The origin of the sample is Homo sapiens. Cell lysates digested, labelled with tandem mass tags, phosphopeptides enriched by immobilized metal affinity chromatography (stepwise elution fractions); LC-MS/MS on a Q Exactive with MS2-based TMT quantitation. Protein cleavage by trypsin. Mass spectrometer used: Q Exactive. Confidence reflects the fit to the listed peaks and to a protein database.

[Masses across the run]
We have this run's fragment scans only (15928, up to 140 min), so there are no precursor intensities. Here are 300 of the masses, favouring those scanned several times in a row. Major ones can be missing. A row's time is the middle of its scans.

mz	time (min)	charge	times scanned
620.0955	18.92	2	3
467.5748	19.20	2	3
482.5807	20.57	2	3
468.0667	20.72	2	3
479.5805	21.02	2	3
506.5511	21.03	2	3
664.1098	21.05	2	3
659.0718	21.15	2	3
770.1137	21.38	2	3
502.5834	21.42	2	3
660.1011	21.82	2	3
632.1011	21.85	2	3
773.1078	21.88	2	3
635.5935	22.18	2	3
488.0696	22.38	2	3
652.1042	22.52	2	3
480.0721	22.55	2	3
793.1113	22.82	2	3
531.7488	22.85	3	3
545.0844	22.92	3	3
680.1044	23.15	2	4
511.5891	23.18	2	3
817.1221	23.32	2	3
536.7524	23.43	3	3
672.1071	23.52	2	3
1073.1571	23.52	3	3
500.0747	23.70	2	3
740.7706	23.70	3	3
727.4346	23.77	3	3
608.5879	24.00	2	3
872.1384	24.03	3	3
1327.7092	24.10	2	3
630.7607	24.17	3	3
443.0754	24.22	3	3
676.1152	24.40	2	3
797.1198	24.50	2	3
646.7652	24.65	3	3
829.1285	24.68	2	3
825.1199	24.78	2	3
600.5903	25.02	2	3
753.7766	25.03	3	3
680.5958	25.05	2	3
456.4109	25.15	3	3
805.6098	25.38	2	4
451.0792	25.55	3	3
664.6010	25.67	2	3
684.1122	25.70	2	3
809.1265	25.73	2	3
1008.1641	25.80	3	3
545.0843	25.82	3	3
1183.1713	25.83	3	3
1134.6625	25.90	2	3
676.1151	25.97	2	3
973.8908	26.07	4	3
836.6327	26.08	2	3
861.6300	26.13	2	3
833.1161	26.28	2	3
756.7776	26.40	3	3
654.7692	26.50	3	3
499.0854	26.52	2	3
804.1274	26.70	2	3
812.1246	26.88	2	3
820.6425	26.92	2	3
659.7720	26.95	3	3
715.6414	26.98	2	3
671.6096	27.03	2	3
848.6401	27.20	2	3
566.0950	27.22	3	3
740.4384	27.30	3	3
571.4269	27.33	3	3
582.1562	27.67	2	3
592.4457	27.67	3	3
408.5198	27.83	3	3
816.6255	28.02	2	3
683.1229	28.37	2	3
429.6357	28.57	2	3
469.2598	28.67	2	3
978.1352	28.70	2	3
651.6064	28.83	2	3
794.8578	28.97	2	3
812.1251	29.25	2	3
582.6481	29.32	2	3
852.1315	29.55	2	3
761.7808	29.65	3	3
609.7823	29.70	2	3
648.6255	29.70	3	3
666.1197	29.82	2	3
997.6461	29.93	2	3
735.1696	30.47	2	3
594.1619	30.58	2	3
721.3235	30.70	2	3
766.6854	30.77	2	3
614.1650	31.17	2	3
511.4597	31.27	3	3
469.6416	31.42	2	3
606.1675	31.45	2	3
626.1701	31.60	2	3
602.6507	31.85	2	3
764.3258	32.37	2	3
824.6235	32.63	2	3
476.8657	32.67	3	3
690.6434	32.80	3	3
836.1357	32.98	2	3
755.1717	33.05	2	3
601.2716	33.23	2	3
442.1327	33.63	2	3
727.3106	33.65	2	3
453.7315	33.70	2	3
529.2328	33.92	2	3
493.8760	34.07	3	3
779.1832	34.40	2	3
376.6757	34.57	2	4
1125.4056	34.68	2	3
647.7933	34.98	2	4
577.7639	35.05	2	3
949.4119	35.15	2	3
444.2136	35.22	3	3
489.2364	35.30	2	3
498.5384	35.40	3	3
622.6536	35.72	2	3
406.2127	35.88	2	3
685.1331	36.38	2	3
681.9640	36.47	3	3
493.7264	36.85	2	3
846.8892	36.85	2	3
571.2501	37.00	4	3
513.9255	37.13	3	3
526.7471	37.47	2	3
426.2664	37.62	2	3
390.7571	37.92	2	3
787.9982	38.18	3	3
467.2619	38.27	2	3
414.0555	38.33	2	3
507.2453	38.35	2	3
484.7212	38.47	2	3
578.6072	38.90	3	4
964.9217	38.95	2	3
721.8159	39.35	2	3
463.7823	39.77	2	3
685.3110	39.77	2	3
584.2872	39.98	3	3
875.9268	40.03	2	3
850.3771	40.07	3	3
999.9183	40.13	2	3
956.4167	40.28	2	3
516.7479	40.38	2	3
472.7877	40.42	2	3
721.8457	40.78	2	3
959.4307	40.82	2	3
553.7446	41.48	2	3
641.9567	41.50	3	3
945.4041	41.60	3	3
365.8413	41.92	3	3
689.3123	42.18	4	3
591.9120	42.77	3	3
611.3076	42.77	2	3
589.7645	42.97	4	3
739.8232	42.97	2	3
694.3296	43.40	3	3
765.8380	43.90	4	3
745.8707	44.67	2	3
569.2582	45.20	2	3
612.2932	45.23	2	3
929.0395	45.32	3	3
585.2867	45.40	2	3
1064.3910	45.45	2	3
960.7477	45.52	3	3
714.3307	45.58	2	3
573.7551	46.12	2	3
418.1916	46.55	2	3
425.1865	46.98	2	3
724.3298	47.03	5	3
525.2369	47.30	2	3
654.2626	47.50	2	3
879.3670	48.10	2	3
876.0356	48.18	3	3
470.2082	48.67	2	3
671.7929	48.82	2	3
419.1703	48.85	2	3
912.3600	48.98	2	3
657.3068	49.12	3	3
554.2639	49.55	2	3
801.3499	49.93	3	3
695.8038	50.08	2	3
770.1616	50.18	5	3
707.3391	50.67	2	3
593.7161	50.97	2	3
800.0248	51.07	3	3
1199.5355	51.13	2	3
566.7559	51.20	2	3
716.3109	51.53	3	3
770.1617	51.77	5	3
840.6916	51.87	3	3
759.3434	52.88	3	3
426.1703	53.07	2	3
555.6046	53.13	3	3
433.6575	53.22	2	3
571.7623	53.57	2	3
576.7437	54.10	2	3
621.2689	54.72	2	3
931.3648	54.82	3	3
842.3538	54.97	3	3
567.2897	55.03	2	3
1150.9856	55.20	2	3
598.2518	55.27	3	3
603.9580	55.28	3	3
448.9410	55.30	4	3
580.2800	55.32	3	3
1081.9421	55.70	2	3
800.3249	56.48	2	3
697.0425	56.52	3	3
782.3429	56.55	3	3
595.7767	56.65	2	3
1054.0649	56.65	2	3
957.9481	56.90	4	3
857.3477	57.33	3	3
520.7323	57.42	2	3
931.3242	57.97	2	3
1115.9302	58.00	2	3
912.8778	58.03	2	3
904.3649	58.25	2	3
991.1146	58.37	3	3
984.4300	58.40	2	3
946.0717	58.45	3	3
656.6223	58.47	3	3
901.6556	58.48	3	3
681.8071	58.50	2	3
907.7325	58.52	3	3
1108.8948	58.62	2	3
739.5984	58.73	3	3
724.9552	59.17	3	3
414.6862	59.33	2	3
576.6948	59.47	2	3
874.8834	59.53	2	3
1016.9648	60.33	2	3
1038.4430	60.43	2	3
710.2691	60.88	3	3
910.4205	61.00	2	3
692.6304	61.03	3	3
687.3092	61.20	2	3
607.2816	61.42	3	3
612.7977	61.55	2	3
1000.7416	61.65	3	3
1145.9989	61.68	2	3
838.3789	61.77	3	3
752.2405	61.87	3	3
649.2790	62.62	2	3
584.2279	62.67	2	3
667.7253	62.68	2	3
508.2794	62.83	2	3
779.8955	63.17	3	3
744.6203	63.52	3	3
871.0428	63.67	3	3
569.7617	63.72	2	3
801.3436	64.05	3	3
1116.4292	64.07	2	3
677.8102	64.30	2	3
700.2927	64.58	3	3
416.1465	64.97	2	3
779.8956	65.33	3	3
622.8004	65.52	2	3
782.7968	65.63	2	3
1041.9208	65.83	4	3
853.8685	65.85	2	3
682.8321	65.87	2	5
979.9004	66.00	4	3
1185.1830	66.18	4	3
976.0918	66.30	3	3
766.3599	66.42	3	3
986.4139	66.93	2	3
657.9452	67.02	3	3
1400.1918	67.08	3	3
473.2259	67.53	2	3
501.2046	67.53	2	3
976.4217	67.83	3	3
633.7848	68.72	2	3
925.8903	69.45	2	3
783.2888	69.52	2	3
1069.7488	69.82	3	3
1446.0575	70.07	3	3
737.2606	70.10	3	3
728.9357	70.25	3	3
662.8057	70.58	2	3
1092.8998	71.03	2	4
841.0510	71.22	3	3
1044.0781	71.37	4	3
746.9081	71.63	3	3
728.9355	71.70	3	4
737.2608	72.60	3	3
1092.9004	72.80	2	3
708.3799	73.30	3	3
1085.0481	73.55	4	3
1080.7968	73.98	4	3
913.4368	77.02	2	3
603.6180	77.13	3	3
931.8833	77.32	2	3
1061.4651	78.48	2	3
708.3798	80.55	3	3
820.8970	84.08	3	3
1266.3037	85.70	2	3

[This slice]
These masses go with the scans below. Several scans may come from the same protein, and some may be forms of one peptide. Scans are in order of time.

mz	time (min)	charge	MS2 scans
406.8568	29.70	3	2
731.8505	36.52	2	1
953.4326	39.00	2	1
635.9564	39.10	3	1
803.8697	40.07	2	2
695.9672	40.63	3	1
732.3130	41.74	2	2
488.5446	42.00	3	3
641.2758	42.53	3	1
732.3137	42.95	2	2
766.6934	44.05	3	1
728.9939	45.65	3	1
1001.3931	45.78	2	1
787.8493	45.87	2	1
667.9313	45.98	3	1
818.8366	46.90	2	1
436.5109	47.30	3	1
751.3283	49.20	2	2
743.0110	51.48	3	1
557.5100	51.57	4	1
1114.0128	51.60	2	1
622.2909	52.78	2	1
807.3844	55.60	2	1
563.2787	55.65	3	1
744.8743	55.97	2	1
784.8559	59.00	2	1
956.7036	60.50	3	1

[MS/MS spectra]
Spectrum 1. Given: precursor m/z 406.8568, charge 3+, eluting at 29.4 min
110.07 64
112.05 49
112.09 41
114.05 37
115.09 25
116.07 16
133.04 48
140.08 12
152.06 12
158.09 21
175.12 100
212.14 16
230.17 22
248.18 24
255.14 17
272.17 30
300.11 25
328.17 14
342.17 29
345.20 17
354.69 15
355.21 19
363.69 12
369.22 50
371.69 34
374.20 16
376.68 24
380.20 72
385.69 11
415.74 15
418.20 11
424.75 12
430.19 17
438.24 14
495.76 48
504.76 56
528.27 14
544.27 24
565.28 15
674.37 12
What it could be:
* [+42.0106]-AC[+57.0215]RPRS[+79.9663]PPR (0.99)
Source protein: Histone RNA hairpin-binding protein (SLBP, Q14493)
Fragment ions:
110.07 64 n/a
112.05 49 n/a
112.09 41 immonium R-NH3
114.05 37 b_1
115.09 25 n/a
116.07 16 n/a
133.04 48 immonium C(cam)
140.08 12 n/a
152.06 12 n/a
158.09 21 y_1-NH3
175.12 100 y_1
212.14 16 n/a
230.17 22 n/a
248.18 24 n/a
255.14 17 y_2-NH3
272.17 30 y_2
300.11 25 n/a
328.17 14 n/a
342.17 29 b_5 2+
345.20 17 n/a
354.69 15 n/a
355.21 19 n/a
363.69 12 n/a
369.22 50 y_3
371.69 34 n/a
374.20 16 prec-H3PO4 3+
376.68 24 b_6-H3PO4 2+
380.20 72 n/a
385.69 11 n/a
415.74 15 n/a
418.20 11 n/a
424.75 12 n/a
430.19 17 b_3
438.24 14 y_4-H3PO4
495.76 48 n/a
504.76 56 n/a
528.27 14 n/a
544.27 24 n/a
565.28 15 n/a
674.37 12 n/a

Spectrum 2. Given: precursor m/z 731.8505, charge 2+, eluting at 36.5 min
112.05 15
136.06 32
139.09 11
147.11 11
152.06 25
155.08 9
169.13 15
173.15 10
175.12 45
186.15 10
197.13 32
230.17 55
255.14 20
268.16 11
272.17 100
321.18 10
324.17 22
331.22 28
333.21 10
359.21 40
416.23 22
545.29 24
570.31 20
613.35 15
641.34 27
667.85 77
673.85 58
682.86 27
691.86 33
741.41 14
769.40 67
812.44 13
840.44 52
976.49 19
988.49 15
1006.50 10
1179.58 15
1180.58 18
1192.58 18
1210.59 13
What it could be:
* [+229.1629]-EGPGAQAPSS[+79.9663]PR (0.90)
* [+229.1629]-EGPGAQAPS[+79.9663]SPR (0.10)
Same sequence; the site is what is uncertain.
Source protein: Alpha-taxilin (TXLNA, P40222)
Fragment ions for the leading candidate:
112.05 15 n/a
136.06 32 n/a
139.09 11 n/a
147.11 11 n/a
152.06 25 n/a
155.08 9 int. GP
169.13 15 n/a
173.15 10 n/a
175.12 45 y_1
186.15 10 n/a
197.13 32 n/a
230.17 55 tag ion
255.14 20 y_2-NH3
268.16 11 n/a
272.17 100 y_2
321.18 10 n/a
324.17 22 n/a
331.22 28 a_1
333.21 10 n/a
359.21 40 b_1
416.23 22 b_2
545.29 24 n/a
570.31 20 b_4
613.35 15 a_5
641.34 27 b_5
667.85 77 n/a
673.85 58 n/a
682.86 27 prec-H3PO4 2+
691.86 33 n/a
741.41 14 a_6
769.40 67 b_6
812.44 13 a_7
840.44 52 b_7
976.49 19 n/a
988.49 15 n/a
1006.50 10 b_9-H2O
1179.58 15 n/a
1180.58 18 n/a
1192.58 18 n/a
1210.59 13 n/a

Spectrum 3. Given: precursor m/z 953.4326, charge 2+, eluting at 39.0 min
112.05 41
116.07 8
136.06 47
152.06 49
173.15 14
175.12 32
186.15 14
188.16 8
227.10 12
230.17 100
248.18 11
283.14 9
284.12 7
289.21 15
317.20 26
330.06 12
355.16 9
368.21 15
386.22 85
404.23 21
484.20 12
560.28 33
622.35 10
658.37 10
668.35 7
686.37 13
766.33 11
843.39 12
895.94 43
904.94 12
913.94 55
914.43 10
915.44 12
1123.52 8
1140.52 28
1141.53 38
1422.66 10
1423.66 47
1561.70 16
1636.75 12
What it could be:
* [+229.1629]-SS[+79.9663]PGQPEAGPEGAQER (0.90)
Source protein: Alpha-taxilin (TXLNA, P40222)
Fragment ions:
112.05 41 n/a
116.07 8 n/a
136.06 47 n/a
152.06 49 n/a
173.15 14 n/a
175.12 32 y_1
186.15 14 n/a
188.16 8 n/a
227.10 12 n/a
230.17 100 tag ion
248.18 11 n/a
283.14 9 int. PGQ
284.12 7 int. GPE
289.21 15 a_1
317.20 26 b_1
330.06 12 n/a
355.16 9 int. QPE
368.21 15 n/a
386.22 85 b_2-H3PO4
404.23 21 n/a
484.20 12 b_2
560.28 33 y_5
622.35 10 n/a
658.37 10 n/a
668.35 7 b_5-H3PO4
686.37 13 n/a
766.33 11 b_5
843.39 12 y_8
895.94 43 n/a
904.94 12 n/a
913.94 55 n/a
914.43 10 y_9
915.44 12 n/a
1123.52 8 n/a
1140.52 28 y_11
1141.53 38 y_11 isotope
1422.66 10 y_14
1423.66 47 n/a
1561.70 16 n/a
1636.75 12 n/a

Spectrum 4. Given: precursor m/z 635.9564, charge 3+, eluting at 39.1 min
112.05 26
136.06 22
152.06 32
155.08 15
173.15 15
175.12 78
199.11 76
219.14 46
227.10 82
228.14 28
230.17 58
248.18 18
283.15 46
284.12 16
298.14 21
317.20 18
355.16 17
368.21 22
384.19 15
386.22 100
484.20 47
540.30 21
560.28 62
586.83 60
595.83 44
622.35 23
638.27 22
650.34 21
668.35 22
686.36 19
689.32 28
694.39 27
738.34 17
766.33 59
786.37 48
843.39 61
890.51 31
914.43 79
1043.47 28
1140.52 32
Same neutral mass as scan 3, in a different charge state and at about the same time. The peaks in common include scan 3's b_1, b_2, b_5, y_1, y_5, y_8, y_9 and y_11.
What it could be:
* [+229.1629]-SS[+79.9663]PGQPEAGPEGAQER (0.98)
Source protein: Alpha-taxilin (TXLNA, P40222)
Fragment ions:
112.05 26 n/a
136.06 22 n/a
152.06 32 n/a
155.08 15 int. PG
173.15 15 n/a
175.12 78 y_1
199.11 76 int. PE-CO
219.14 46 n/a
227.10 82 int. PE
228.14 28 n/a
230.17 58 tag ion
248.18 18 n/a
283.15 46 n/a
284.12 16 int. GPE
298.14 21 int. PEA
317.20 18 b_1
355.16 17 int. QPE
368.21 22 n/a
384.19 15 n/a
386.22 100 b_2-H3PO4
484.20 47 b_2
540.30 21 b_4-H3PO4
560.28 62 y_5
586.83 60 n/a
595.83 44 n/a
622.35 23 n/a
638.27 22 b_4
650.34 21 n/a
668.35 22 b_5-H3PO4
686.36 19 n/a
689.32 28 y_6
694.39 27 n/a
738.34 17 a_5
766.33 59 b_5
786.37 48 y_7
843.39 61 y_8
890.51 31 n/a
914.43 79 y_9
1043.47 28 y_10
1140.52 32 y_11

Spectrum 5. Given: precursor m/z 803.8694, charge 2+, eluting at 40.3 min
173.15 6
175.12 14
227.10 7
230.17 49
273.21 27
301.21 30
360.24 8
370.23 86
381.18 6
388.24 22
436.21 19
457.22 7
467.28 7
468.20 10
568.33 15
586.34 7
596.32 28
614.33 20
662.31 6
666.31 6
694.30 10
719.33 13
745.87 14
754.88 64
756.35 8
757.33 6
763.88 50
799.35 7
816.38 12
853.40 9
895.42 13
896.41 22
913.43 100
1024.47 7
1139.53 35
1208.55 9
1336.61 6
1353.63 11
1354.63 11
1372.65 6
What it could be:
* [+229.1629]-AS[+79.9663]PEPPGPESSSR (0.99)
Source protein: 182 kDa tankyrase-1-binding protein (TNKS1BP1, Q9C0C2)
Fragment ions:
173.15 6 n/a
175.12 14 y_1
227.10 7 int. PE
230.17 49 tag ion
273.21 27 a_1
301.21 30 b_1
360.24 8 n/a
370.23 86 b_2-H3PO4
381.18 6 int. EPPG
388.24 22 n/a
436.21 19 y_4
457.22 7 y_9 2+
467.28 7 b_3-H3PO4
468.20 10 b_2
568.33 15 n/a
586.34 7 n/a
596.32 28 b_4-H3PO4
614.33 20 n/a
662.31 6 y_6
666.31 6 a_4
694.30 10 b_4
719.33 13 y_7
745.87 14 n/a
754.88 64 prec-H3PO4 2+
756.35 8 n/a
757.33 6 n/a
763.88 50 n/a
799.35 7 y_8-NH3
816.38 12 y_8
853.40 9 n/a
895.42 13 y_9-H2O
896.41 22 y_9-NH3
913.43 100 y_9
1024.47 7 b_8-H2O
1139.53 35 y_11
1208.55 9 y_12-H3PO4
1336.61 6 n/a
1353.63 11 n/a
1354.63 11 n/a
1372.65 6 n/a

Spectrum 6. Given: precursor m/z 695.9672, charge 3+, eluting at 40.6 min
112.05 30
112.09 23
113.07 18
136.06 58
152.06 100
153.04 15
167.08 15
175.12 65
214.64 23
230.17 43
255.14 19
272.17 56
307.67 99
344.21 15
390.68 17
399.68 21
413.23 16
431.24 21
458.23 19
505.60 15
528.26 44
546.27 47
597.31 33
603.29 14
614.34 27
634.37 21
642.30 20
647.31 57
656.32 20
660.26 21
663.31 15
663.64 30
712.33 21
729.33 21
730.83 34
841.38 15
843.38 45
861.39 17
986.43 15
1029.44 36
What it could be:
* [+229.1629]-GGS[+79.9663]N[+0.9840]GGSNVGMEDGERPR (0.90)
Source protein: Protein PRRC2A (PRRC2A, P48634)
Fragment ions:
112.05 30 n/a
112.09 23 immonium R-NH3
113.07 18 n/a
136.06 58 n/a
152.06 100 n/a
153.04 15 n/a
167.08 15 n/a
175.12 65 y_1
214.64 23 y_3 2+
230.17 43 tag ion
255.14 19 y_2-NH3
272.17 56 y_2
307.67 99 y_5 2+
344.21 15 b_2
390.68 17 n/a
399.68 21 n/a
413.23 16 b_3-H3PO4
431.24 21 n/a
458.23 19 n/a
505.60 15 n/a
528.26 44 b_4-H3PO4
546.27 47 n/a
597.31 33 y_5-NH3
603.29 14 n/a
614.34 27 y_5
634.37 21 n/a
642.30 20 b_6-H3PO4
647.31 57 n/a
656.32 20 n/a
660.26 21 n/a
663.31 15 prec-H3PO4 3+
663.64 30 prec-H3PO4 3+ isotope
712.33 21 y_6-NH3
729.33 21 b_7-H3PO4
730.83 34 y_14 2+
841.38 15 y_7-NH3
843.38 45 b_8-H3PO4
861.39 17 n/a
986.43 15 n/a
1029.44 36 y_9-NH3

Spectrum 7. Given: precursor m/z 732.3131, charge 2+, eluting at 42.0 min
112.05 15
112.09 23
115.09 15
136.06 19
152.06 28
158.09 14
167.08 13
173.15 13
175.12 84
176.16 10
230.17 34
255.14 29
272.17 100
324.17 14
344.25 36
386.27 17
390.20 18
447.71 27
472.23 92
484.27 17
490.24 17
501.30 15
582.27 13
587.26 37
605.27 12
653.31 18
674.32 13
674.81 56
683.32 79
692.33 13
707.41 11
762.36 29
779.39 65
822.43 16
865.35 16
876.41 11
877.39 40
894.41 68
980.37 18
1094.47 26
What it could be:
* [+229.1629]-RDYDDMS[+79.9663]PR (0.99)
Source protein: Heterogeneous nuclear ribonucleoprotein K (HNRNPK, P61978)
Fragment ions:
112.05 15 n/a
112.09 23 immonium R-NH3
115.09 15 n/a
136.06 19 n/a
152.06 28 n/a
158.09 14 y_1-NH3
167.08 13 n/a
173.15 13 n/a
175.12 84 y_1
176.16 10 n/a
230.17 34 tag ion
255.14 29 y_2-NH3
272.17 100 y_2
324.17 14 n/a
344.25 36 n/a
386.27 17 b_1
390.20 18 b_4 2+
447.71 27 b_5 2+
472.23 92 y_4-H3PO4
484.27 17 b_2-NH3
490.24 17 n/a
501.30 15 b_2
582.27 13 n/a
587.26 37 y_5-H3PO4
605.27 12 n/a
653.31 18 n/a
674.32 13 n/a
674.81 56 n/a
683.32 79 prec-H3PO4 2+
692.33 13 n/a
707.41 11 n/a
762.36 29 b_4-NH3
779.39 65 b_4
822.43 16 n/a
865.35 16 y_7-H3PO4
876.41 11 b_5-H2O
877.39 40 b_5-NH3
894.41 68 b_5
980.37 18 y_8-H3PO4
1094.47 26 b_7-H3PO4

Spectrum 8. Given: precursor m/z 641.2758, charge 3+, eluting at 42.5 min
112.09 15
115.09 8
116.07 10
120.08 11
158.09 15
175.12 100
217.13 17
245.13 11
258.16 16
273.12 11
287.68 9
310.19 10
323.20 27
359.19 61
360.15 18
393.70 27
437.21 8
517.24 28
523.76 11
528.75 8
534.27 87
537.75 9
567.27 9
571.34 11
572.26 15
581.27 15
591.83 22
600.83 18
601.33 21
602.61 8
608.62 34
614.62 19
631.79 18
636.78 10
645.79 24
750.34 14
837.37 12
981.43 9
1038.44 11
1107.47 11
What it could be:
* [+229.1629]-ERSDS[+79.9663]GGSSSEPFDR (0.98)
Source protein: Protein PRRC2A (PRRC2A, P48634)
Fragment ions:
112.09 15 immonium R-NH3
115.09 8 n/a
116.07 10 n/a
120.08 11 immonium F
158.09 15 y_1-NH3
175.12 100 y_1
217.13 17 int. PF-CO
245.13 11 int. PF
258.16 16 b_2 2+
273.12 11 y_2-NH3
287.68 9 n/a
310.19 10 n/a
323.20 27 n/a
359.19 61 b_4 2+
360.15 18 int. PFD
393.70 27 b_5-H3PO4 2+
437.21 8 y_3
517.24 28 y_4-NH3
523.76 11 n/a
528.75 8 n/a
534.27 87 y_4
537.75 9 b_9-H3PO4 2+
567.27 9 n/a
571.34 11 n/a
572.26 15 n/a
581.27 15 b_10-H3PO4 2+
591.83 22 n/a
600.83 18 n/a
601.33 21 n/a
602.61 8 n/a
608.62 34 prec-H3PO4 3+
614.62 19 n/a
631.79 18 n/a
636.78 10 n/a
645.79 24 b_11-H3PO4 2+
750.34 14 y_6
837.37 12 y_7
981.43 9 y_9
1038.44 11 y_10
1107.47 11 y_11-H3PO4

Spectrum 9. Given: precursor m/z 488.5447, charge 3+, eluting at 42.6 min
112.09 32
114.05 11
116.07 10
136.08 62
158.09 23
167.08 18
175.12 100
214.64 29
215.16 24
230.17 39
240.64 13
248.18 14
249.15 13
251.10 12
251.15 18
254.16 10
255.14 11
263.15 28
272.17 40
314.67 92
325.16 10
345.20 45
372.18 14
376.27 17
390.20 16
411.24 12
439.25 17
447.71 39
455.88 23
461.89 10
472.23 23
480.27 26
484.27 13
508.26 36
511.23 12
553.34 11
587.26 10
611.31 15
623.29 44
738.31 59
What it could be:
* [+229.1629]-DYDDMS[+79.9663]PRR (0.95)
Source protein: Heterogeneous nuclear ribonucleoprotein K (HNRNPK, P61978)
Fragment ions:
112.09 32 immonium R-NH3
114.05 11 n/a
116.07 10 n/a
136.08 62 immonium Y
158.09 23 y_1-NH3
167.08 18 n/a
175.12 100 y_1
214.64 29 y_3 2+
215.16 24 n/a
230.17 39 tag ion
240.64 13 n/a
248.18 14 n/a
249.15 13 y_4-H3PO4 2+
251.10 12 n/a
251.15 18 n/a
254.16 10 int. PR
255.14 11 n/a
263.15 28 n/a
272.17 40 n/a
314.67 92 y_5-H3PO4 2+
325.16 10 n/a
345.20 45 b_1
372.18 14 y_6-H3PO4 2+
376.27 17 n/a
390.20 16 n/a
411.24 12 y_3-NH3
439.25 17 n/a
447.71 39 n/a
455.88 23 prec-H3PO4 3+
461.89 10 n/a
472.23 23 n/a
480.27 26 a_2
484.27 13 n/a
508.26 36 b_2
511.23 12 y_8-H3PO4 2+
553.34 11 n/a
587.26 10 n/a
611.31 15 n/a
623.29 44 b_3
738.31 59 b_4

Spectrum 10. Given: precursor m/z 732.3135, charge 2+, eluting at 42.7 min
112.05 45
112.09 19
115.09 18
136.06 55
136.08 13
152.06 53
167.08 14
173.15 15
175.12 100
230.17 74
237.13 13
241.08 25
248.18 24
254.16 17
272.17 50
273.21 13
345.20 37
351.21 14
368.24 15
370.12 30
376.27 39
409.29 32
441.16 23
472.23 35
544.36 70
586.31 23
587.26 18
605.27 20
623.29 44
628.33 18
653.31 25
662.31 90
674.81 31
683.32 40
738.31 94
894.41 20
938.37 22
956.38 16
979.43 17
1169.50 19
The same neutral mass as scan 9, in a different charge state and at about the same time. The peaks in common include scan 9's b_1, b_3, b_4 and y_1.
What it could be:
* [+229.1629]-DYDDMS[+79.9663]PRR (0.98)
Source protein: Heterogeneous nuclear ribonucleoprotein K (HNRNPK, P61978)
Fragment ions:
112.05 45 n/a
112.09 19 immonium R-NH3
115.09 18 n/a
136.06 55 n/a
136.08 13 immonium Y
152.06 53 n/a
167.08 14 n/a
173.15 15 n/a
175.12 100 y_1
230.17 74 tag ion
237.13 13 n/a
241.08 25 n/a
248.18 24 n/a
254.16 17 n/a
272.17 50 n/a
273.21 13 n/a
345.20 37 b_1
351.21 14 n/a
368.24 15 n/a
370.12 30 n/a
376.27 39 n/a
409.29 32 n/a
441.16 23 n/a
472.23 35 n/a
544.36 70 n/a
586.31 23 n/a
587.26 18 n/a
605.27 20 b_3-H2O
623.29 44 b_3
628.33 18 y_5-H3PO4
653.31 25 n/a
662.31 90 n/a
674.81 31 n/a
683.32 40 prec-H3PO4 2+
738.31 94 b_4
894.41 20 n/a
938.37 22 b_6-H3PO4
956.38 16 n/a
979.43 17 n/a
1169.50 19 n/a

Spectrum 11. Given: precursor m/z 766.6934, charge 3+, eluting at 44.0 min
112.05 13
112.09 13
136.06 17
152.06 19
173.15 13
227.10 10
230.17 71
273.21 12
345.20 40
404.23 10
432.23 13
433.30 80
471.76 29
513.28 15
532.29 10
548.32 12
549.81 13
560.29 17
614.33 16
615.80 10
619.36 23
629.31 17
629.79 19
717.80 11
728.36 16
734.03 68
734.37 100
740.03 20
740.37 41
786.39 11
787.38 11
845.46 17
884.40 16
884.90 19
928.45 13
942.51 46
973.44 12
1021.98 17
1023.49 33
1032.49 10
What it could be:
* [+229.1629]-DSQS[+79.9663]ASGEERPPEADGK[+229.1629] (0.90)
* [+229.1629]-DSQSAS[+79.9663]GEERPPEADGK[+229.1629] (0.05)
Same sequence; the site is what is uncertain.
Source protein: Protein PRRC2A (PRRC2A, P48634)
Fragment ions for the leading candidate:
112.05 13 n/a
112.09 13 immonium R-NH3
136.06 17 n/a
152.06 19 n/a
173.15 13 n/a
227.10 10 int. PE
230.17 71 tag ion
273.21 12 n/a
345.20 40 b_1
404.23 10 a_2
432.23 13 b_2
433.30 80 y_2
471.76 29 y_7 2+
513.28 15 n/a
532.29 10 a_3
548.32 12 y_3
549.81 13 y_8 2+
560.29 17 b_3
614.33 16 y_9 2+
615.80 10 n/a
619.36 23 y_4
629.31 17 b_4-H3PO4
629.79 19 b_10-H3PO4 2+
717.80 11 n/a
728.36 16 n/a
734.03 68 prec-H3PO4 3+
734.37 100 prec-H3PO4 3+ isotope
740.03 20 n/a
740.37 41 n/a
786.39 11 y_13 2+
787.38 11 b_6-H3PO4
845.46 17 y_6
884.40 16 b_15-H3PO4 2+
884.90 19 b_15-H3PO4 2+ isotope
928.45 13 y_16-H3PO4 2+
942.51 46 y_7
973.44 12 b_8-H3PO4
1021.98 17 n/a
1023.49 33 n/a
1032.49 10 n/a

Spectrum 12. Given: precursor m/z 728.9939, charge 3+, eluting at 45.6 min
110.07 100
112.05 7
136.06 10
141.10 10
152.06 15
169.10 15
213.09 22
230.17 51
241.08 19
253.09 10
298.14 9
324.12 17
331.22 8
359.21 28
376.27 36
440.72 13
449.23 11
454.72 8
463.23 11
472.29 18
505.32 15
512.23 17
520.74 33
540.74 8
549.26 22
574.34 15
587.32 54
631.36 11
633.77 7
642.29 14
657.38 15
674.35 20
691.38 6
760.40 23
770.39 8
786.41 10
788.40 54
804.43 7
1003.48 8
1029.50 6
What it could be:
* [+229.1629]-ELN[+0.9840]S[+79.9663]NHDGADETSEK[+229.1629] (0.45)
Source protein: Isoform 2 of Protein SET (SET, Q01105-2), if the peptide is right
Fragment ions:
110.07 100 immonium H
112.05 7 n/a
136.06 10 n/a
141.10 10 n/a
152.06 15 n/a
169.10 15 n/a
213.09 22 n/a
230.17 51 tag ion
241.08 19 n/a
253.09 10 n/a
298.14 9 n/a
324.12 17 n/a
331.22 8 a_1
359.21 28 b_1
376.27 36 y_1
440.72 13 n/a
449.23 11 n/a
454.72 8 n/a
463.23 11 n/a
472.29 18 b_2
505.32 15 y_2
512.23 17 n/a
520.74 33 n/a
540.74 8 n/a
549.26 22 n/a
574.34 15 y_3-H2O
587.32 54 b_3
631.36 11 n/a
633.77 7 n/a
642.29 14 n/a
657.38 15 n/a
674.35 20 n/a
691.38 6 n/a
760.40 23 n/a
770.39 8 b_5-H3PO4
786.41 10 n/a
788.40 54 n/a
804.43 7 y_5-H2O
1003.48 8 n/a
1029.50 6 n/a

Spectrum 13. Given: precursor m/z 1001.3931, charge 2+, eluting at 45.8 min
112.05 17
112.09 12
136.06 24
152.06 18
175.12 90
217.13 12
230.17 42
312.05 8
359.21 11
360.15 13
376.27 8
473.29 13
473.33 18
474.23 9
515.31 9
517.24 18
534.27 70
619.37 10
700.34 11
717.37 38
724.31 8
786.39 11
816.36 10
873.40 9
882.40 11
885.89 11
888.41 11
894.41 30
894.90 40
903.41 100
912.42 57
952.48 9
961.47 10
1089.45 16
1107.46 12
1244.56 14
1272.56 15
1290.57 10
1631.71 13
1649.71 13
What it could be:
* [+229.1629]-ERSDS[+79.9663]GGSSS[+79.9663]EPFDR (0.20)
* [+229.1629]-ERSDS[+79.9663]GGSS[+79.9663]SEPFDR (0.20)
* [+229.1629]-ERSDS[+79.9663]GGS[+79.9663]SSEPFDR (0.20)
* [+229.1629]-ERSDSGGS[+79.9663]S[+79.9663]SEPFDR (0.05)
Same sequence; the site is what is uncertain.
Source protein: Protein PRRC2A (PRRC2A, P48634), if the peptide is right
Fragment ions for the leading candidate:
112.05 17 n/a
112.09 12 immonium R-NH3
136.06 24 n/a
152.06 18 n/a
175.12 90 y_1
217.13 12 n/a
230.17 42 tag ion
312.05 8 n/a
359.21 11 b_1
360.15 13 int. PFD
376.27 8 n/a
473.29 13 n/a
473.33 18 n/a
474.23 9 n/a
515.31 9 b_2
517.24 18 y_4-NH3
534.27 70 y_4
619.37 10 n/a
700.34 11 b_4-NH3
717.37 38 b_4
724.31 8 n/a
786.39 11 b_5-H3PO4
816.36 10 n/a
873.40 9 n/a
882.40 11 n/a
885.89 11 n/a
888.41 11 n/a
894.41 30 n/a
894.90 40 n/a
903.41 100 n/a
912.42 57 n/a
952.48 9 n/a
961.47 10 n/a
1089.45 16 n/a
1107.46 12 n/a
1244.56 14 n/a
1272.56 15 n/a
1290.57 10 n/a
1631.71 13 n/a
1649.71 13 n/a

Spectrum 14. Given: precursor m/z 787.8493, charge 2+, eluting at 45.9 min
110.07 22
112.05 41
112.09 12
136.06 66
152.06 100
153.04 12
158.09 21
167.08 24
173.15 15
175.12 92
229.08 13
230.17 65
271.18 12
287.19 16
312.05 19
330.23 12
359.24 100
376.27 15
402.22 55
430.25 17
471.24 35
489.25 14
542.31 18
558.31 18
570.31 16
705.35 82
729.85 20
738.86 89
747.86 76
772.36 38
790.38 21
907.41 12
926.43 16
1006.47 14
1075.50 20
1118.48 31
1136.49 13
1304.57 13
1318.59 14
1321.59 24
What it could be:
* [+229.1629]-GDS[+79.9663]VSDSGSDALR (0.98)
Source protein: Programmed cell death protein 4 (PDCD4, Q53EL6)
Fragment ions:
110.07 22 n/a
112.05 41 n/a
112.09 12 immonium R-NH3
136.06 66 n/a
152.06 100 n/a
153.04 12 n/a
158.09 21 y_1-NH3
167.08 24 n/a
173.15 15 n/a
175.12 92 y_1
229.08 13 n/a
230.17 65 tag ion
271.18 12 y_2-NH3
287.19 16 b_1
312.05 19 n/a
330.23 12 n/a
359.24 100 y_3
376.27 15 n/a
402.22 55 b_2
430.25 17 n/a
471.24 35 b_3-H3PO4
489.25 14 n/a
542.31 18 n/a
558.31 18 n/a
570.31 16 b_4-H3PO4
705.35 82 y_7
729.85 20 n/a
738.86 89 prec-H3PO4 2+
747.86 76 n/a
772.36 38 b_6-H3PO4
790.38 21 n/a
907.41 12 y_9
926.43 16 n/a
1006.47 14 y_10
1075.50 20 y_11-H3PO4
1118.48 31 b_10-H3PO4
1136.49 13 n/a
1304.57 13 n/a
1318.59 14 n/a
1321.59 24 n/a

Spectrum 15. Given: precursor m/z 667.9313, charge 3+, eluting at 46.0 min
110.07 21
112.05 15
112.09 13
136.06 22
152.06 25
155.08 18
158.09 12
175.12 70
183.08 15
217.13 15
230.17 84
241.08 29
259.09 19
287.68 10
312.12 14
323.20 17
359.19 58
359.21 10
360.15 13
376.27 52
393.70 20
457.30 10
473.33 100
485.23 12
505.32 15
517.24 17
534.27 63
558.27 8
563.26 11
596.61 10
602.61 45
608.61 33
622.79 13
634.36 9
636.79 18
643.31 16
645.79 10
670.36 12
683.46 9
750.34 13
Relative to scan 8, this peptide measures about 79.97 Da heavier. Recurring here: scan 8's b_4 2+, y_1, y_4 and y_6.
What it could be:
* [+229.1629]-ERSDS[+79.9663]GGSS[+79.9663]SEPFDR (0.60)
* [+229.1629]-ERSDS[+79.9663]GGS[+79.9663]SSEPFDR (0.20)
Same sequence; the site is what is uncertain.
Source protein: Protein PRRC2A (PRRC2A, P48634), if the peptide is right
Fragment ions for the leading candidate:
110.07 21 n/a
112.05 15 n/a
112.09 13 immonium R-NH3
136.06 22 n/a
152.06 25 n/a
155.08 18 n/a
158.09 12 y_1-NH3
175.12 70 y_1
183.08 15 n/a
217.13 15 n/a
230.17 84 tag ion
241.08 29 n/a
259.09 19 n/a
287.68 10 n/a
312.12 14 n/a
323.20 17 n/a
359.19 58 b_4 2+
359.21 10 b_1
360.15 13 int. PFD
376.27 52 n/a
393.70 20 b_5-H3PO4 2+
457.30 10 n/a
473.33 100 n/a
485.23 12 n/a
505.32 15 n/a
517.24 17 y_4-NH3
534.27 63 y_4
558.27 8 n/a
563.26 11 n/a
596.61 10 n/a
602.61 45 n/a
608.61 33 n/a
622.79 13 n/a
634.36 9 n/a
636.79 18 n/a
643.31 16 n/a
645.79 10 n/a
670.36 12 n/a
683.46 9 n/a
750.34 13 y_6

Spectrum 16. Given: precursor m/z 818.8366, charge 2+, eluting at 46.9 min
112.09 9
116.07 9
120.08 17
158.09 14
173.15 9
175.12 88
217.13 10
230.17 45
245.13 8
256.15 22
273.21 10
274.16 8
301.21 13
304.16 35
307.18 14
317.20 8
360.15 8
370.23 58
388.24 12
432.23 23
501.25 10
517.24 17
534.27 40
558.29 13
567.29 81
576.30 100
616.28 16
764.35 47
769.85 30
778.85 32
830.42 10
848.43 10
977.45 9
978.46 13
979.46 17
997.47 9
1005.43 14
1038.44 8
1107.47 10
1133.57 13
Compared with scan 8, the neutral mass is about 285.15 Da lighter. Recurring here: that scan's y_1, y_4 and y_10.
What it could be:
* [+229.1629]-SDS[+79.9663]GGSSSEPFDR (0.90)
Source protein: Protein PRRC2A (PRRC2A, P48634)
Fragment ions:
112.09 9 immonium R-NH3
116.07 9 n/a
120.08 17 immonium F
158.09 14 y_1-NH3
173.15 9 n/a
175.12 88 y_1
217.13 10 n/a
230.17 45 tag ion
245.13 8 n/a
256.15 22 n/a
273.21 10 n/a
274.16 8 n/a
301.21 13 n/a
304.16 35 n/a
307.18 14 n/a
317.20 8 b_1
360.15 8 int. PFD
370.23 58 n/a
388.24 12 n/a
432.23 23 b_2
501.25 10 b_3-H3PO4
517.24 17 y_4-NH3
534.27 40 y_4
558.29 13 n/a
567.29 81 n/a
576.30 100 n/a
616.28 16 n/a
764.35 47 n/a
769.85 30 prec-H3PO4 2+
778.85 32 n/a
830.42 10 n/a
848.43 10 n/a
977.45 9 n/a
978.46 13 n/a
979.46 17 n/a
997.47 9 n/a
1005.43 14 b_9-H3PO4
1038.44 8 y_10
1107.47 10 y_11-H3PO4
1133.57 13 n/a

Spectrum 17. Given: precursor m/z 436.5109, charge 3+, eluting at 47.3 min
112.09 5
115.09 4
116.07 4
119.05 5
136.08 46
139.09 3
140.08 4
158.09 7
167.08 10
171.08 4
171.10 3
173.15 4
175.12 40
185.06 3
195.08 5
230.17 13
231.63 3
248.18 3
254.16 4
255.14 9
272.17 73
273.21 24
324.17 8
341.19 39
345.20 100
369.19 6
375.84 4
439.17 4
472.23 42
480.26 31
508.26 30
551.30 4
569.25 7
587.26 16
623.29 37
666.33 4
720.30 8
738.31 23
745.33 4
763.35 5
Relative to scan 7, this peptide measures about 156.10 Da lighter. Recurring here: scan 7's y_1 and y_2. Shifted by that mass: that scan's b_2 to 345.20 (b_1 here), b_4 to 623.29 (b_3 here), b_5 to 738.31 (b_4 here).
What it could be:
* [+229.1629]-DYDDMS[+79.9663]PR (0.98)
Source protein: Heterogeneous nuclear ribonucleoprotein K (HNRNPK, P61978)
Fragment ions:
112.09 5 immonium R-NH3
115.09 4 n/a
116.07 4 n/a
119.05 5 n/a
136.08 46 immonium Y
139.09 3 n/a
140.08 4 n/a
158.09 7 y_1-NH3
167.08 10 n/a
171.08 4 n/a
171.10 3 y_3-H3PO4 2+
173.15 4 n/a
175.12 40 y_1
185.06 3 n/a
195.08 5 n/a
230.17 13 tag ion
231.63 3 n/a
248.18 3 n/a
254.16 4 y_2-H2O
255.14 9 y_2-NH3
272.17 73 y_2
273.21 24 n/a
324.17 8 n/a
341.19 39 y_3-H3PO4
345.20 100 b_1
369.19 6 n/a
375.84 4 n/a
439.17 4 y_3
472.23 42 y_4-H3PO4
480.26 31 a_2
508.26 30 b_2
551.30 4 n/a
569.25 7 n/a
587.26 16 y_5-H3PO4
623.29 37 b_3
666.33 4 n/a
720.30 8 b_4-H2O
738.31 23 b_4
745.33 4 n/a
763.35 5 n/a

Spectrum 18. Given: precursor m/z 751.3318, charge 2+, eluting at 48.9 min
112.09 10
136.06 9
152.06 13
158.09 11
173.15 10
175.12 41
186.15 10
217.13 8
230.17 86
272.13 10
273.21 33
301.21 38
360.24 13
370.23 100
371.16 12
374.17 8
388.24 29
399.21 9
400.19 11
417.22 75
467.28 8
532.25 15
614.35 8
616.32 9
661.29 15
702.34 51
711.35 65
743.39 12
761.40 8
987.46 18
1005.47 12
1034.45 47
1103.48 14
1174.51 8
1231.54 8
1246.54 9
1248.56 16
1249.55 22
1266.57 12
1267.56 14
What it could be:
* [+229.1629]-AS[+79.9663]PFEEDQNR (0.99)
Source protein: Pumilio homolog 2 (PUM2, Q8TB72)
Fragment ions:
112.09 10 immonium R-NH3
136.06 9 n/a
152.06 13 n/a
158.09 11 y_1-NH3
173.15 10 n/a
175.12 41 y_1
186.15 10 n/a
217.13 8 n/a
230.17 86 tag ion
272.13 10 y_2-NH3
273.21 33 a_1
301.21 38 b_1
360.24 13 n/a
370.23 100 b_2-H3PO4
371.16 12 n/a
374.17 8 int. PFE
388.24 29 n/a
399.21 9 y_3-H2O
400.19 11 y_3-NH3
417.22 75 y_3
467.28 8 b_3-H3PO4
532.25 15 y_4
614.35 8 b_4-H3PO4
616.32 9 n/a
661.29 15 y_5
702.34 51 prec-H3PO4 2+
711.35 65 n/a
743.39 12 b_5-H3PO4
761.40 8 n/a
987.46 18 b_7-H3PO4
1005.47 12 n/a
1034.45 47 y_8
1103.48 14 y_9-H3PO4
1174.51 8 n/a
1231.54 8 n/a
1246.54 9 n/a
1248.56 16 n/a
1249.55 22 n/a
1266.57 12 n/a
1267.56 14 n/a

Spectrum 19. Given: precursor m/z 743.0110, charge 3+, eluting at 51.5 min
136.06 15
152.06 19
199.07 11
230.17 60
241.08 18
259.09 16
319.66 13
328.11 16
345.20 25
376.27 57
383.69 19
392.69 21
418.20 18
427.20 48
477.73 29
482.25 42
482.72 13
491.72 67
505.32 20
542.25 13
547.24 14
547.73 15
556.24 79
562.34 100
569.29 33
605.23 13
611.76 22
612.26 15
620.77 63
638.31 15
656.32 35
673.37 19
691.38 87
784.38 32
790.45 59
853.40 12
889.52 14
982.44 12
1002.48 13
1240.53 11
What it could be:
* [+229.1629]-DHSSQS[+79.9663]EEEVVEGEK[+229.1629] (0.98)
Source protein: BCL2/adenovirus E1B 19 kDa protein-interacting protein 3-like (BNIP3L, O60238)
Fragment ions:
136.06 15 n/a
152.06 19 n/a
199.07 11 n/a
230.17 60 tag ion
241.08 18 int. EE-H2O
259.09 16 int. EE
319.66 13 b_4-H2O 2+
328.11 16 n/a
345.20 25 b_1
376.27 57 y_1
383.69 19 b_5-H2O 2+
392.69 21 b_5 2+
418.20 18 n/a
427.20 48 b_6-H3PO4 2+
477.73 29 n/a
482.25 42 b_2
482.72 13 n/a
491.72 67 b_7-H3PO4 2+
505.32 20 y_2
542.25 13 n/a
547.24 14 n/a
547.73 15 n/a
556.24 79 b_8-H3PO4 2+
562.34 100 y_3
569.29 33 b_3
605.23 13 b_8 2+
611.76 22 n/a
612.26 15 n/a
620.77 63 b_9-H3PO4 2+
638.31 15 b_4-H2O
656.32 35 b_4
673.37 19 y_4-H2O
691.38 87 y_4
784.38 32 b_5
790.45 59 y_5
853.40 12 b_6-H3PO4
889.52 14 y_6
982.44 12 b_7-H3PO4
1002.48 13 n/a
1240.53 11 b_9-H3PO4

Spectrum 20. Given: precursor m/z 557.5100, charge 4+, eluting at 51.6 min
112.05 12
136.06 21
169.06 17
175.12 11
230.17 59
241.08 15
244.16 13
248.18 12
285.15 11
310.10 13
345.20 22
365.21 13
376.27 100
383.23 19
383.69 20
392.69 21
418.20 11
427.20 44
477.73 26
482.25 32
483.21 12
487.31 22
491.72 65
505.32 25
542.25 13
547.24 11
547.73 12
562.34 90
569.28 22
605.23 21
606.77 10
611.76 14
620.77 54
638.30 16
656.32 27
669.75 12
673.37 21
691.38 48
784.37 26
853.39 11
The same neutral mass as scan 19, in a different charge state and at about the same time. Shared peaks include scan 19's b_4, b_5, b_5 2+, b_8 2+, y_1, y_2, y_3 and y_4.
What it could be:
* [+229.1629]-DHSSQS[+79.9663]EEEVVEGEK[+229.1629] (0.98)
Source protein: BCL2/adenovirus E1B 19 kDa protein-interacting protein 3-like (BNIP3L, O60238)
Fragment ions:
112.05 12 n/a
136.06 21 n/a
169.06 17 n/a
175.12 11 n/a
230.17 59 tag ion
241.08 15 n/a
244.16 13 y_2-H2O 2+
248.18 12 n/a
285.15 11 b_3 2+
310.10 13 n/a
345.20 22 b_1
365.21 13 n/a
376.27 100 y_1
383.23 19 n/a
383.69 20 b_5-H2O 2+
392.69 21 b_5 2+
418.20 11 n/a
427.20 44 b_6-H3PO4 2+
477.73 26 n/a
482.25 32 b_2
483.21 12 n/a
487.31 22 y_2-H2O
491.72 65 b_7-H3PO4 2+
505.32 25 y_2
542.25 13 n/a
547.24 11 n/a
547.73 12 n/a
562.34 90 y_3
569.28 22 b_3
605.23 21 b_8 2+
606.77 10 n/a
611.76 14 n/a
620.77 54 b_9-H3PO4 2+
638.30 16 b_4-H2O
656.32 27 b_4
669.75 12 b_9 2+
673.37 21 y_4-H2O
691.38 48 y_4
784.37 26 b_5
853.39 11 b_6-H3PO4

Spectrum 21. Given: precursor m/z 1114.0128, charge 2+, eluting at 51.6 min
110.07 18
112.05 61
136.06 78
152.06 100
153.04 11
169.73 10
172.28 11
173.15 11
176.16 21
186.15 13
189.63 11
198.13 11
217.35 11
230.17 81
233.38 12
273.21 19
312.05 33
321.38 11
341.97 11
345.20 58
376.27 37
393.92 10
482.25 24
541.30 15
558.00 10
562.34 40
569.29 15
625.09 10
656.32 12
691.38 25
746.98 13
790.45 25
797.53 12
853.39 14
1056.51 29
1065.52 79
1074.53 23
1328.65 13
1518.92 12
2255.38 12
Same neutral mass as scan 19, in a different charge state and at about the same time. Recurring here: scan 19's b_1, b_2, b_3, b_4, y_1, y_3, y_4 and y_5.
What it could be:
* [+229.1629]-DHSSQS[+79.9663]EEEVVEGEK[+229.1629] (0.95)
Source protein: BCL2/adenovirus E1B 19 kDa protein-interacting protein 3-like (BNIP3L, O60238)
Fragment ions:
110.07 18 immonium H
112.05 61 n/a
136.06 78 n/a
152.06 100 n/a
153.04 11 n/a
169.73 10 n/a
172.28 11 n/a
173.15 11 n/a
176.16 21 n/a
186.15 13 n/a
189.63 11 n/a
198.13 11 n/a
217.35 11 n/a
230.17 81 tag ion
233.38 12 n/a
273.21 19 n/a
312.05 33 n/a
321.38 11 n/a
341.97 11 n/a
345.20 58 b_1
376.27 37 y_1
393.92 10 n/a
482.25 24 b_2
541.30 15 a_3
558.00 10 n/a
562.34 40 y_3
569.29 15 b_3
625.09 10 n/a
656.32 12 b_4
691.38 25 y_4
746.98 13 n/a
790.45 25 y_5
797.53 12 n/a
853.39 14 b_6-H3PO4
1056.51 29 n/a
1065.52 79 n/a
1074.53 23 n/a
1328.65 13 n/a
1518.92 12 n/a
2255.38 12 n/a

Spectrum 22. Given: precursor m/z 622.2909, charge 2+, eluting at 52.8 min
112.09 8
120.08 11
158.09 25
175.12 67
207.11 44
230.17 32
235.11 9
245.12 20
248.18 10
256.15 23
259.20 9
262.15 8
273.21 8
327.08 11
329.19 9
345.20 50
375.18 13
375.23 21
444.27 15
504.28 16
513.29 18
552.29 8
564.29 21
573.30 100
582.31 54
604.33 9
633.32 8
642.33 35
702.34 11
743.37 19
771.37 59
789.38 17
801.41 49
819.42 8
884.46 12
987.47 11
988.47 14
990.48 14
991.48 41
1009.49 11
What it could be:
* [+229.1629]-DVS[+79.9663]EELSR (0.99)
Source protein: Alpha-taxilin (TXLNA, P40222)
Fragment ions:
112.09 8 immonium R-NH3
120.08 11 n/a
158.09 25 y_1-NH3
175.12 67 y_1
207.11 44 n/a
230.17 32 tag ion
235.11 9 n/a
245.12 20 y_2-NH3
248.18 10 n/a
256.15 23 n/a
259.20 9 n/a
262.15 8 y_2
273.21 8 n/a
327.08 11 n/a
329.19 9 n/a
345.20 50 b_1
375.18 13 n/a
375.23 21 y_3
444.27 15 b_2
504.28 16 y_4
513.29 18 b_3-H3PO4
552.29 8 n/a
564.29 21 n/a
573.30 100 prec-H3PO4 2+
582.31 54 n/a
604.33 9 n/a
633.32 8 y_5
642.33 35 b_4-H3PO4
702.34 11 y_6-H3PO4
743.37 19 n/a
771.37 59 b_5-H3PO4
789.38 17 n/a
801.41 49 y_7-H3PO4
819.42 8 n/a
884.46 12 b_6-H3PO4
987.47 11 n/a
988.47 14 n/a
990.48 14 n/a
991.48 41 n/a
1009.49 11 n/a

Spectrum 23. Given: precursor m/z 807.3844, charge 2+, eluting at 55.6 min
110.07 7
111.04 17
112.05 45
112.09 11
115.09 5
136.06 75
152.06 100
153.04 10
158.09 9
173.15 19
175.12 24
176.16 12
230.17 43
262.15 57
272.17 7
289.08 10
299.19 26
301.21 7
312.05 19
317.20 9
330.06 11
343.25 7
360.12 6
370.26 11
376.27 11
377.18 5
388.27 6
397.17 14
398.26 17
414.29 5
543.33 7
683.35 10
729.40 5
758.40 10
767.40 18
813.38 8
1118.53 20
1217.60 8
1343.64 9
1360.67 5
What it could be:
* [+229.1629]-S[+79.9663]VPSETVVEDSR (0.90)
Source protein: Microtubule-associated protein 2 (MAP2, P11137)
Fragment ions:
110.07 7 n/a
111.04 17 n/a
112.05 45 n/a
112.09 11 immonium R-NH3
115.09 5 n/a
136.06 75 n/a
152.06 100 n/a
153.04 10 n/a
158.09 9 y_1-NH3
173.15 19 n/a
175.12 24 y_1
176.16 12 n/a
230.17 43 tag ion
262.15 57 y_2
272.17 7 n/a
289.08 10 n/a
299.19 26 n/a
301.21 7 n/a
312.05 19 n/a
317.20 9 n/a
330.06 11 n/a
343.25 7 n/a
360.12 6 n/a
370.26 11 n/a
376.27 11 n/a
377.18 5 y_3
388.27 6 n/a
397.17 14 b_1
398.26 17 b_2-H3PO4
414.29 5 n/a
543.33 7 n/a
683.35 10 n/a
729.40 5 n/a
758.40 10 prec-H3PO4 2+
767.40 18 n/a
813.38 8 n/a
1118.53 20 y_10
1217.60 8 y_11
1343.64 9 n/a
1360.67 5 n/a

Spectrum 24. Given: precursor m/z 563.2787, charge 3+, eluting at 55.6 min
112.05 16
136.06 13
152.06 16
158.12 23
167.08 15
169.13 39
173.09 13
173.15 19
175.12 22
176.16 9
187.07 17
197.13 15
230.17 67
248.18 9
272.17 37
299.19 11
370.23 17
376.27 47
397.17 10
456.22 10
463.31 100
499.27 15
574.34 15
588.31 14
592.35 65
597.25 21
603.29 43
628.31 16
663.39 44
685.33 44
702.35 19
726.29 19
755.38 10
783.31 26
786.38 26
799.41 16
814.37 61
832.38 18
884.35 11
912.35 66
What it could be:
* [+229.1629]-S[+79.9663]AEEGELAESK[+229.1629] (0.99)
Source protein: 182 kDa tankyrase-1-binding protein (TNKS1BP1, Q9C0C2)
Fragment ions:
112.05 16 n/a
136.06 13 n/a
152.06 16 n/a
158.12 23 n/a
167.08 15 n/a
169.13 39 n/a
173.09 13 n/a
173.15 19 n/a
175.12 22 n/a
176.16 9 n/a
187.07 17 int. EG
197.13 15 n/a
230.17 67 tag ion
248.18 9 n/a
272.17 37 n/a
299.19 11 n/a
370.23 17 b_2-H3PO4
376.27 47 y_1
397.17 10 b_1
456.22 10 n/a
463.31 100 y_2
499.27 15 b_3-H3PO4
574.34 15 y_3-H2O
588.31 14 n/a
592.35 65 y_3
597.25 21 b_3
603.29 43 n/a
628.31 16 b_4-H3PO4
663.39 44 y_4
685.33 44 b_5-H3PO4
702.35 19 n/a
726.29 19 b_4
755.38 10 n/a
783.31 26 b_5
786.38 26 n/a
799.41 16 n/a
814.37 61 b_6-H3PO4
832.38 18 n/a
884.35 11 a_6
912.35 66 b_6

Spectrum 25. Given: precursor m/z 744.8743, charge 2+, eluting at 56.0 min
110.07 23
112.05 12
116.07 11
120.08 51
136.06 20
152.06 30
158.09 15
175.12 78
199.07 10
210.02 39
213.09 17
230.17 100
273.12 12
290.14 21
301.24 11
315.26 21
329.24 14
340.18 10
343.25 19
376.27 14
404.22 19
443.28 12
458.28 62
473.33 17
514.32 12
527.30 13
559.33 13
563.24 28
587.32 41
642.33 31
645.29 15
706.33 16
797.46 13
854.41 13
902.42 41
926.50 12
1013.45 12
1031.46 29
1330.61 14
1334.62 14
What it could be:
* [+229.1629]-IDEPLEGSEDR (0.99)
Source protein: Heterogeneous nuclear ribonucleoprotein K (HNRNPK, P61978)
Fragment ions:
110.07 23 n/a
112.05 12 n/a
116.07 11 n/a
120.08 51 n/a
136.06 20 n/a
152.06 30 n/a
158.09 15 y_1-NH3
175.12 78 y_1
199.07 10 n/a
210.02 39 n/a
213.09 17 n/a
230.17 100 tag ion
273.12 12 y_2-NH3
290.14 21 y_2
301.24 11 n/a
315.26 21 a_1
329.24 14 n/a
340.18 10 int. EPL
343.25 19 b_1
376.27 14 n/a
404.22 19 n/a
443.28 12 n/a
458.28 62 b_2
473.33 17 n/a
514.32 12 n/a
527.30 13 n/a
559.33 13 a_3
563.24 28 y_5
587.32 41 b_3
642.33 31 n/a
645.29 15 n/a
706.33 16 n/a
797.46 13 b_5
854.41 13 n/a
902.42 41 y_8
926.50 12 b_6
1013.45 12 y_9-H2O
1031.46 29 y_9
1330.61 14 n/a
1334.62 14 n/a

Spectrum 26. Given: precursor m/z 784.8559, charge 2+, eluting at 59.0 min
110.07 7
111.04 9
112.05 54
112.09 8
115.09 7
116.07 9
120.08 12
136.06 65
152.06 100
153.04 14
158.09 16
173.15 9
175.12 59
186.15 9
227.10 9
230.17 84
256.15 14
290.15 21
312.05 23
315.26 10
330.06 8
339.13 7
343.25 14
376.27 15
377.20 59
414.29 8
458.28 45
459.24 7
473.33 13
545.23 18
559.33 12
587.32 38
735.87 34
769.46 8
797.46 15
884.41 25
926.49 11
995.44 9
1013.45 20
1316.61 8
Against scan 25, the neutral mass is about 79.96 Da heavier. The peaks in common include that scan's b_1, b_2, b_3, b_5, b_6, y_1 and y_2.
What it could be:
* [+229.1629]-IDEPLEGS[+79.9663]EDR (0.99)
Source protein: Heterogeneous nuclear ribonucleoprotein K (HNRNPK, P61978)
Fragment ions:
110.07 7 n/a
111.04 9 n/a
112.05 54 n/a
112.09 8 immonium R-NH3
115.09 7 n/a
116.07 9 n/a
120.08 12 n/a
136.06 65 n/a
152.06 100 n/a
153.04 14 n/a
158.09 16 y_1-NH3
173.15 9 n/a
175.12 59 y_1
186.15 9 n/a
227.10 9 n/a
230.17 84 tag ion
256.15 14 n/a
290.15 21 y_2
312.05 23 n/a
315.26 10 a_1
330.06 8 n/a
339.13 7 n/a
343.25 14 b_1
376.27 15 n/a
377.20 59 n/a
414.29 8 n/a
458.28 45 b_2
459.24 7 n/a
473.33 13 n/a
545.23 18 y_5-H3PO4
559.33 12 a_3
587.32 38 b_3
735.87 34 prec-H3PO4 2+
769.46 8 a_5
797.46 15 b_5
884.41 25 y_8-H3PO4
926.49 11 b_6
995.44 9 n/a
1013.45 20 y_9-H3PO4
1316.61 8 n/a

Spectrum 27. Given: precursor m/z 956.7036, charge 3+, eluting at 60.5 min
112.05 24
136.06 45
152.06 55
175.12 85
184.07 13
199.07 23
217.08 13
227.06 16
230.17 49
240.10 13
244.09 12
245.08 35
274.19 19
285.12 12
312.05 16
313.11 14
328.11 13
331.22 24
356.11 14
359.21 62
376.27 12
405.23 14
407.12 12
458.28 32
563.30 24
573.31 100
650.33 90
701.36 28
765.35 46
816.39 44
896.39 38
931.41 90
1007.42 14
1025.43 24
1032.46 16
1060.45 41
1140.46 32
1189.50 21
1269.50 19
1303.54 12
What it could be:
* [+229.1629]-EVDQDDEENS[+79.9663]EEDEMDSGTMVR (0.99)
Source protein: Serine/threonine-protein kinase 4 (STK4, Q13043)
Fragment ions:
112.05 24 n/a
136.06 45 n/a
152.06 55 n/a
175.12 85 y_1
184.07 13 n/a
199.07 23 n/a
217.08 13 int. DE-CO
227.06 16 int. DE-H2O
230.17 49 tag ion
240.10 13 n/a
244.09 12 int. DQ
245.08 35 int. DE
274.19 19 y_2
285.12 12 n/a
312.05 16 n/a
313.11 14 n/a
328.11 13 n/a
331.22 24 a_1
356.11 14 n/a
359.21 62 b_1
376.27 12 n/a
405.23 14 y_3
407.12 12 n/a
458.28 32 b_2
563.30 24 y_5
573.31 100 b_3
650.33 90 y_6
701.36 28 b_4
765.35 46 y_7
816.39 44 b_5
896.39 38 y_8
931.41 90 b_6
1007.42 14 y_9-H2O
1025.43 24 y_9
1032.46 16 a_7
1060.45 41 b_7
1140.46 32 y_10
1189.50 21 b_8
1269.50 19 y_11
1303.54 12 b_9

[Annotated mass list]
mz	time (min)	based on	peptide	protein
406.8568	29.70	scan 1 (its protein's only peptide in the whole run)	[+42.0106]-AC[+57.0215]RPRS[+79.9663]PPR	SLBP (rests on one peptide)
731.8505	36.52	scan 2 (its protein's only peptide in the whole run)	[+229.1629]-EGPGAQAPSS[+79.9663]PR (site uncertain)	TXLNA (rests on one peptide)
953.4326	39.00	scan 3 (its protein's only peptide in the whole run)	[+229.1629]-SS[+79.9663]PGQPEAGPEGAQER	TXLNA (rests on one peptide)
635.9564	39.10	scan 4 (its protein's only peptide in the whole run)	[+229.1629]-SS[+79.9663]PGQPEAGPEGAQER	TXLNA (rests on one peptide)
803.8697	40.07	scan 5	[+229.1629]-AS[+79.9663]PEPPGPESSSR	TNKS1BP1
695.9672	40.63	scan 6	[+229.1629]-GGS[+79.9663]N[+0.9840]GGSNVGMEDGERPR	PRRC2A
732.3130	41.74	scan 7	[+229.1629]-RDYDDMS[+79.9663]PR	HNRNPK
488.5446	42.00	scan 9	[+229.1629]-DYDDMS[+79.9663]PRR	HNRNPK
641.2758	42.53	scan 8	[+229.1629]-ERSDS[+79.9663]GGSSSEPFDR	PRRC2A
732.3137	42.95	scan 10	[+229.1629]-DYDDMS[+79.9663]PRR	HNRNPK
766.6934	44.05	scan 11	[+229.1629]-DSQS[+79.9663]ASGEERPPEADGK[+229.1629] (site uncertain)	PRRC2A
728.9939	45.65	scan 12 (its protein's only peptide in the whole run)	[+229.1629]-ELN[+0.9840]S[+79.9663]NHDGADETSEK[+229.1629] (only a guess)	SET, if the peptide is right (rests on one peptide)
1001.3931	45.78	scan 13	[+229.1629]-ERSDS[+79.9663]GGSSS[+79.9663]EPFDR (only a guess)	PRRC2A, if the peptide is right
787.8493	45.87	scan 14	[+229.1629]-GDS[+79.9663]VSDSGSDALR	PDCD4
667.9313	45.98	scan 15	[+229.1629]-ERSDS[+79.9663]GGSS[+79.9663]SEPFDR (uncertain)	PRRC2A, if the peptide is right
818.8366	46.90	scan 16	[+229.1629]-SDS[+79.9663]GGSSSEPFDR	PRRC2A
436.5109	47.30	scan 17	[+229.1629]-DYDDMS[+79.9663]PR	HNRNPK
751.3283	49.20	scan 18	[+229.1629]-AS[+79.9663]PFEEDQNR	PUM2
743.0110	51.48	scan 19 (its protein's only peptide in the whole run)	[+229.1629]-DHSSQS[+79.9663]EEEVVEGEK[+229.1629]	BNIP3L (rests on one peptide)
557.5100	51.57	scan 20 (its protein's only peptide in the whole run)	[+229.1629]-DHSSQS[+79.9663]EEEVVEGEK[+229.1629]	BNIP3L (rests on one peptide)
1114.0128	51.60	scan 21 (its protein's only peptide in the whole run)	[+229.1629]-DHSSQS[+79.9663]EEEVVEGEK[+229.1629]	BNIP3L (rests on one peptide)
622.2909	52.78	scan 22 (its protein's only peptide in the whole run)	[+229.1629]-DVS[+79.9663]EELSR	TXLNA (rests on one peptide)
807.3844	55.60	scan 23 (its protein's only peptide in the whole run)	[+229.1629]-S[+79.9663]VPSETVVEDSR	MAP2 (rests on one peptide)
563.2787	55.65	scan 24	[+229.1629]-S[+79.9663]AEEGELAESK[+229.1629]	TNKS1BP1
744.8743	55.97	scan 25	[+229.1629]-IDEPLEGSEDR	HNRNPK
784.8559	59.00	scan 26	[+229.1629]-IDEPLEGS[+79.9663]EDR	HNRNPK
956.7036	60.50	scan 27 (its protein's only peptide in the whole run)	[+229.1629]-EVDQDDEENS[+79.9663]EEDEMDSGTMVR	STK4 (rests on one peptide)

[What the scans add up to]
- Scans 2, 3, 4 and 22: 3 peptides of Alpha-taxilin (TXLNA, P40222). These scans cover residues 18-33, 70-77 and 506-517 of its 546 residues.
- Scans 5 and 24: 2 peptides of 182 kDa tankyrase-1-binding protein (TNKS1BP1, Q9C0C2). These scans cover residues 671-683 and 1666-1676 of its 1729 residues.
- Scans 6, 8, 11 and 16: 4 peptides of Protein PRRC2A (PRRC2A, P48634). These scans cover residues 360-376, 757-771 and 1224-1241 of its 2157 residues. Scans 13 and 15 may belong here too.
- Scans 7, 9, 10, 17, 25 and 26: 4 peptides of Heterogeneous nuclear ribonucleoprotein K (HNRNPK, P61978). These scans cover residues 278-287 and 423-433 of its 463 residues.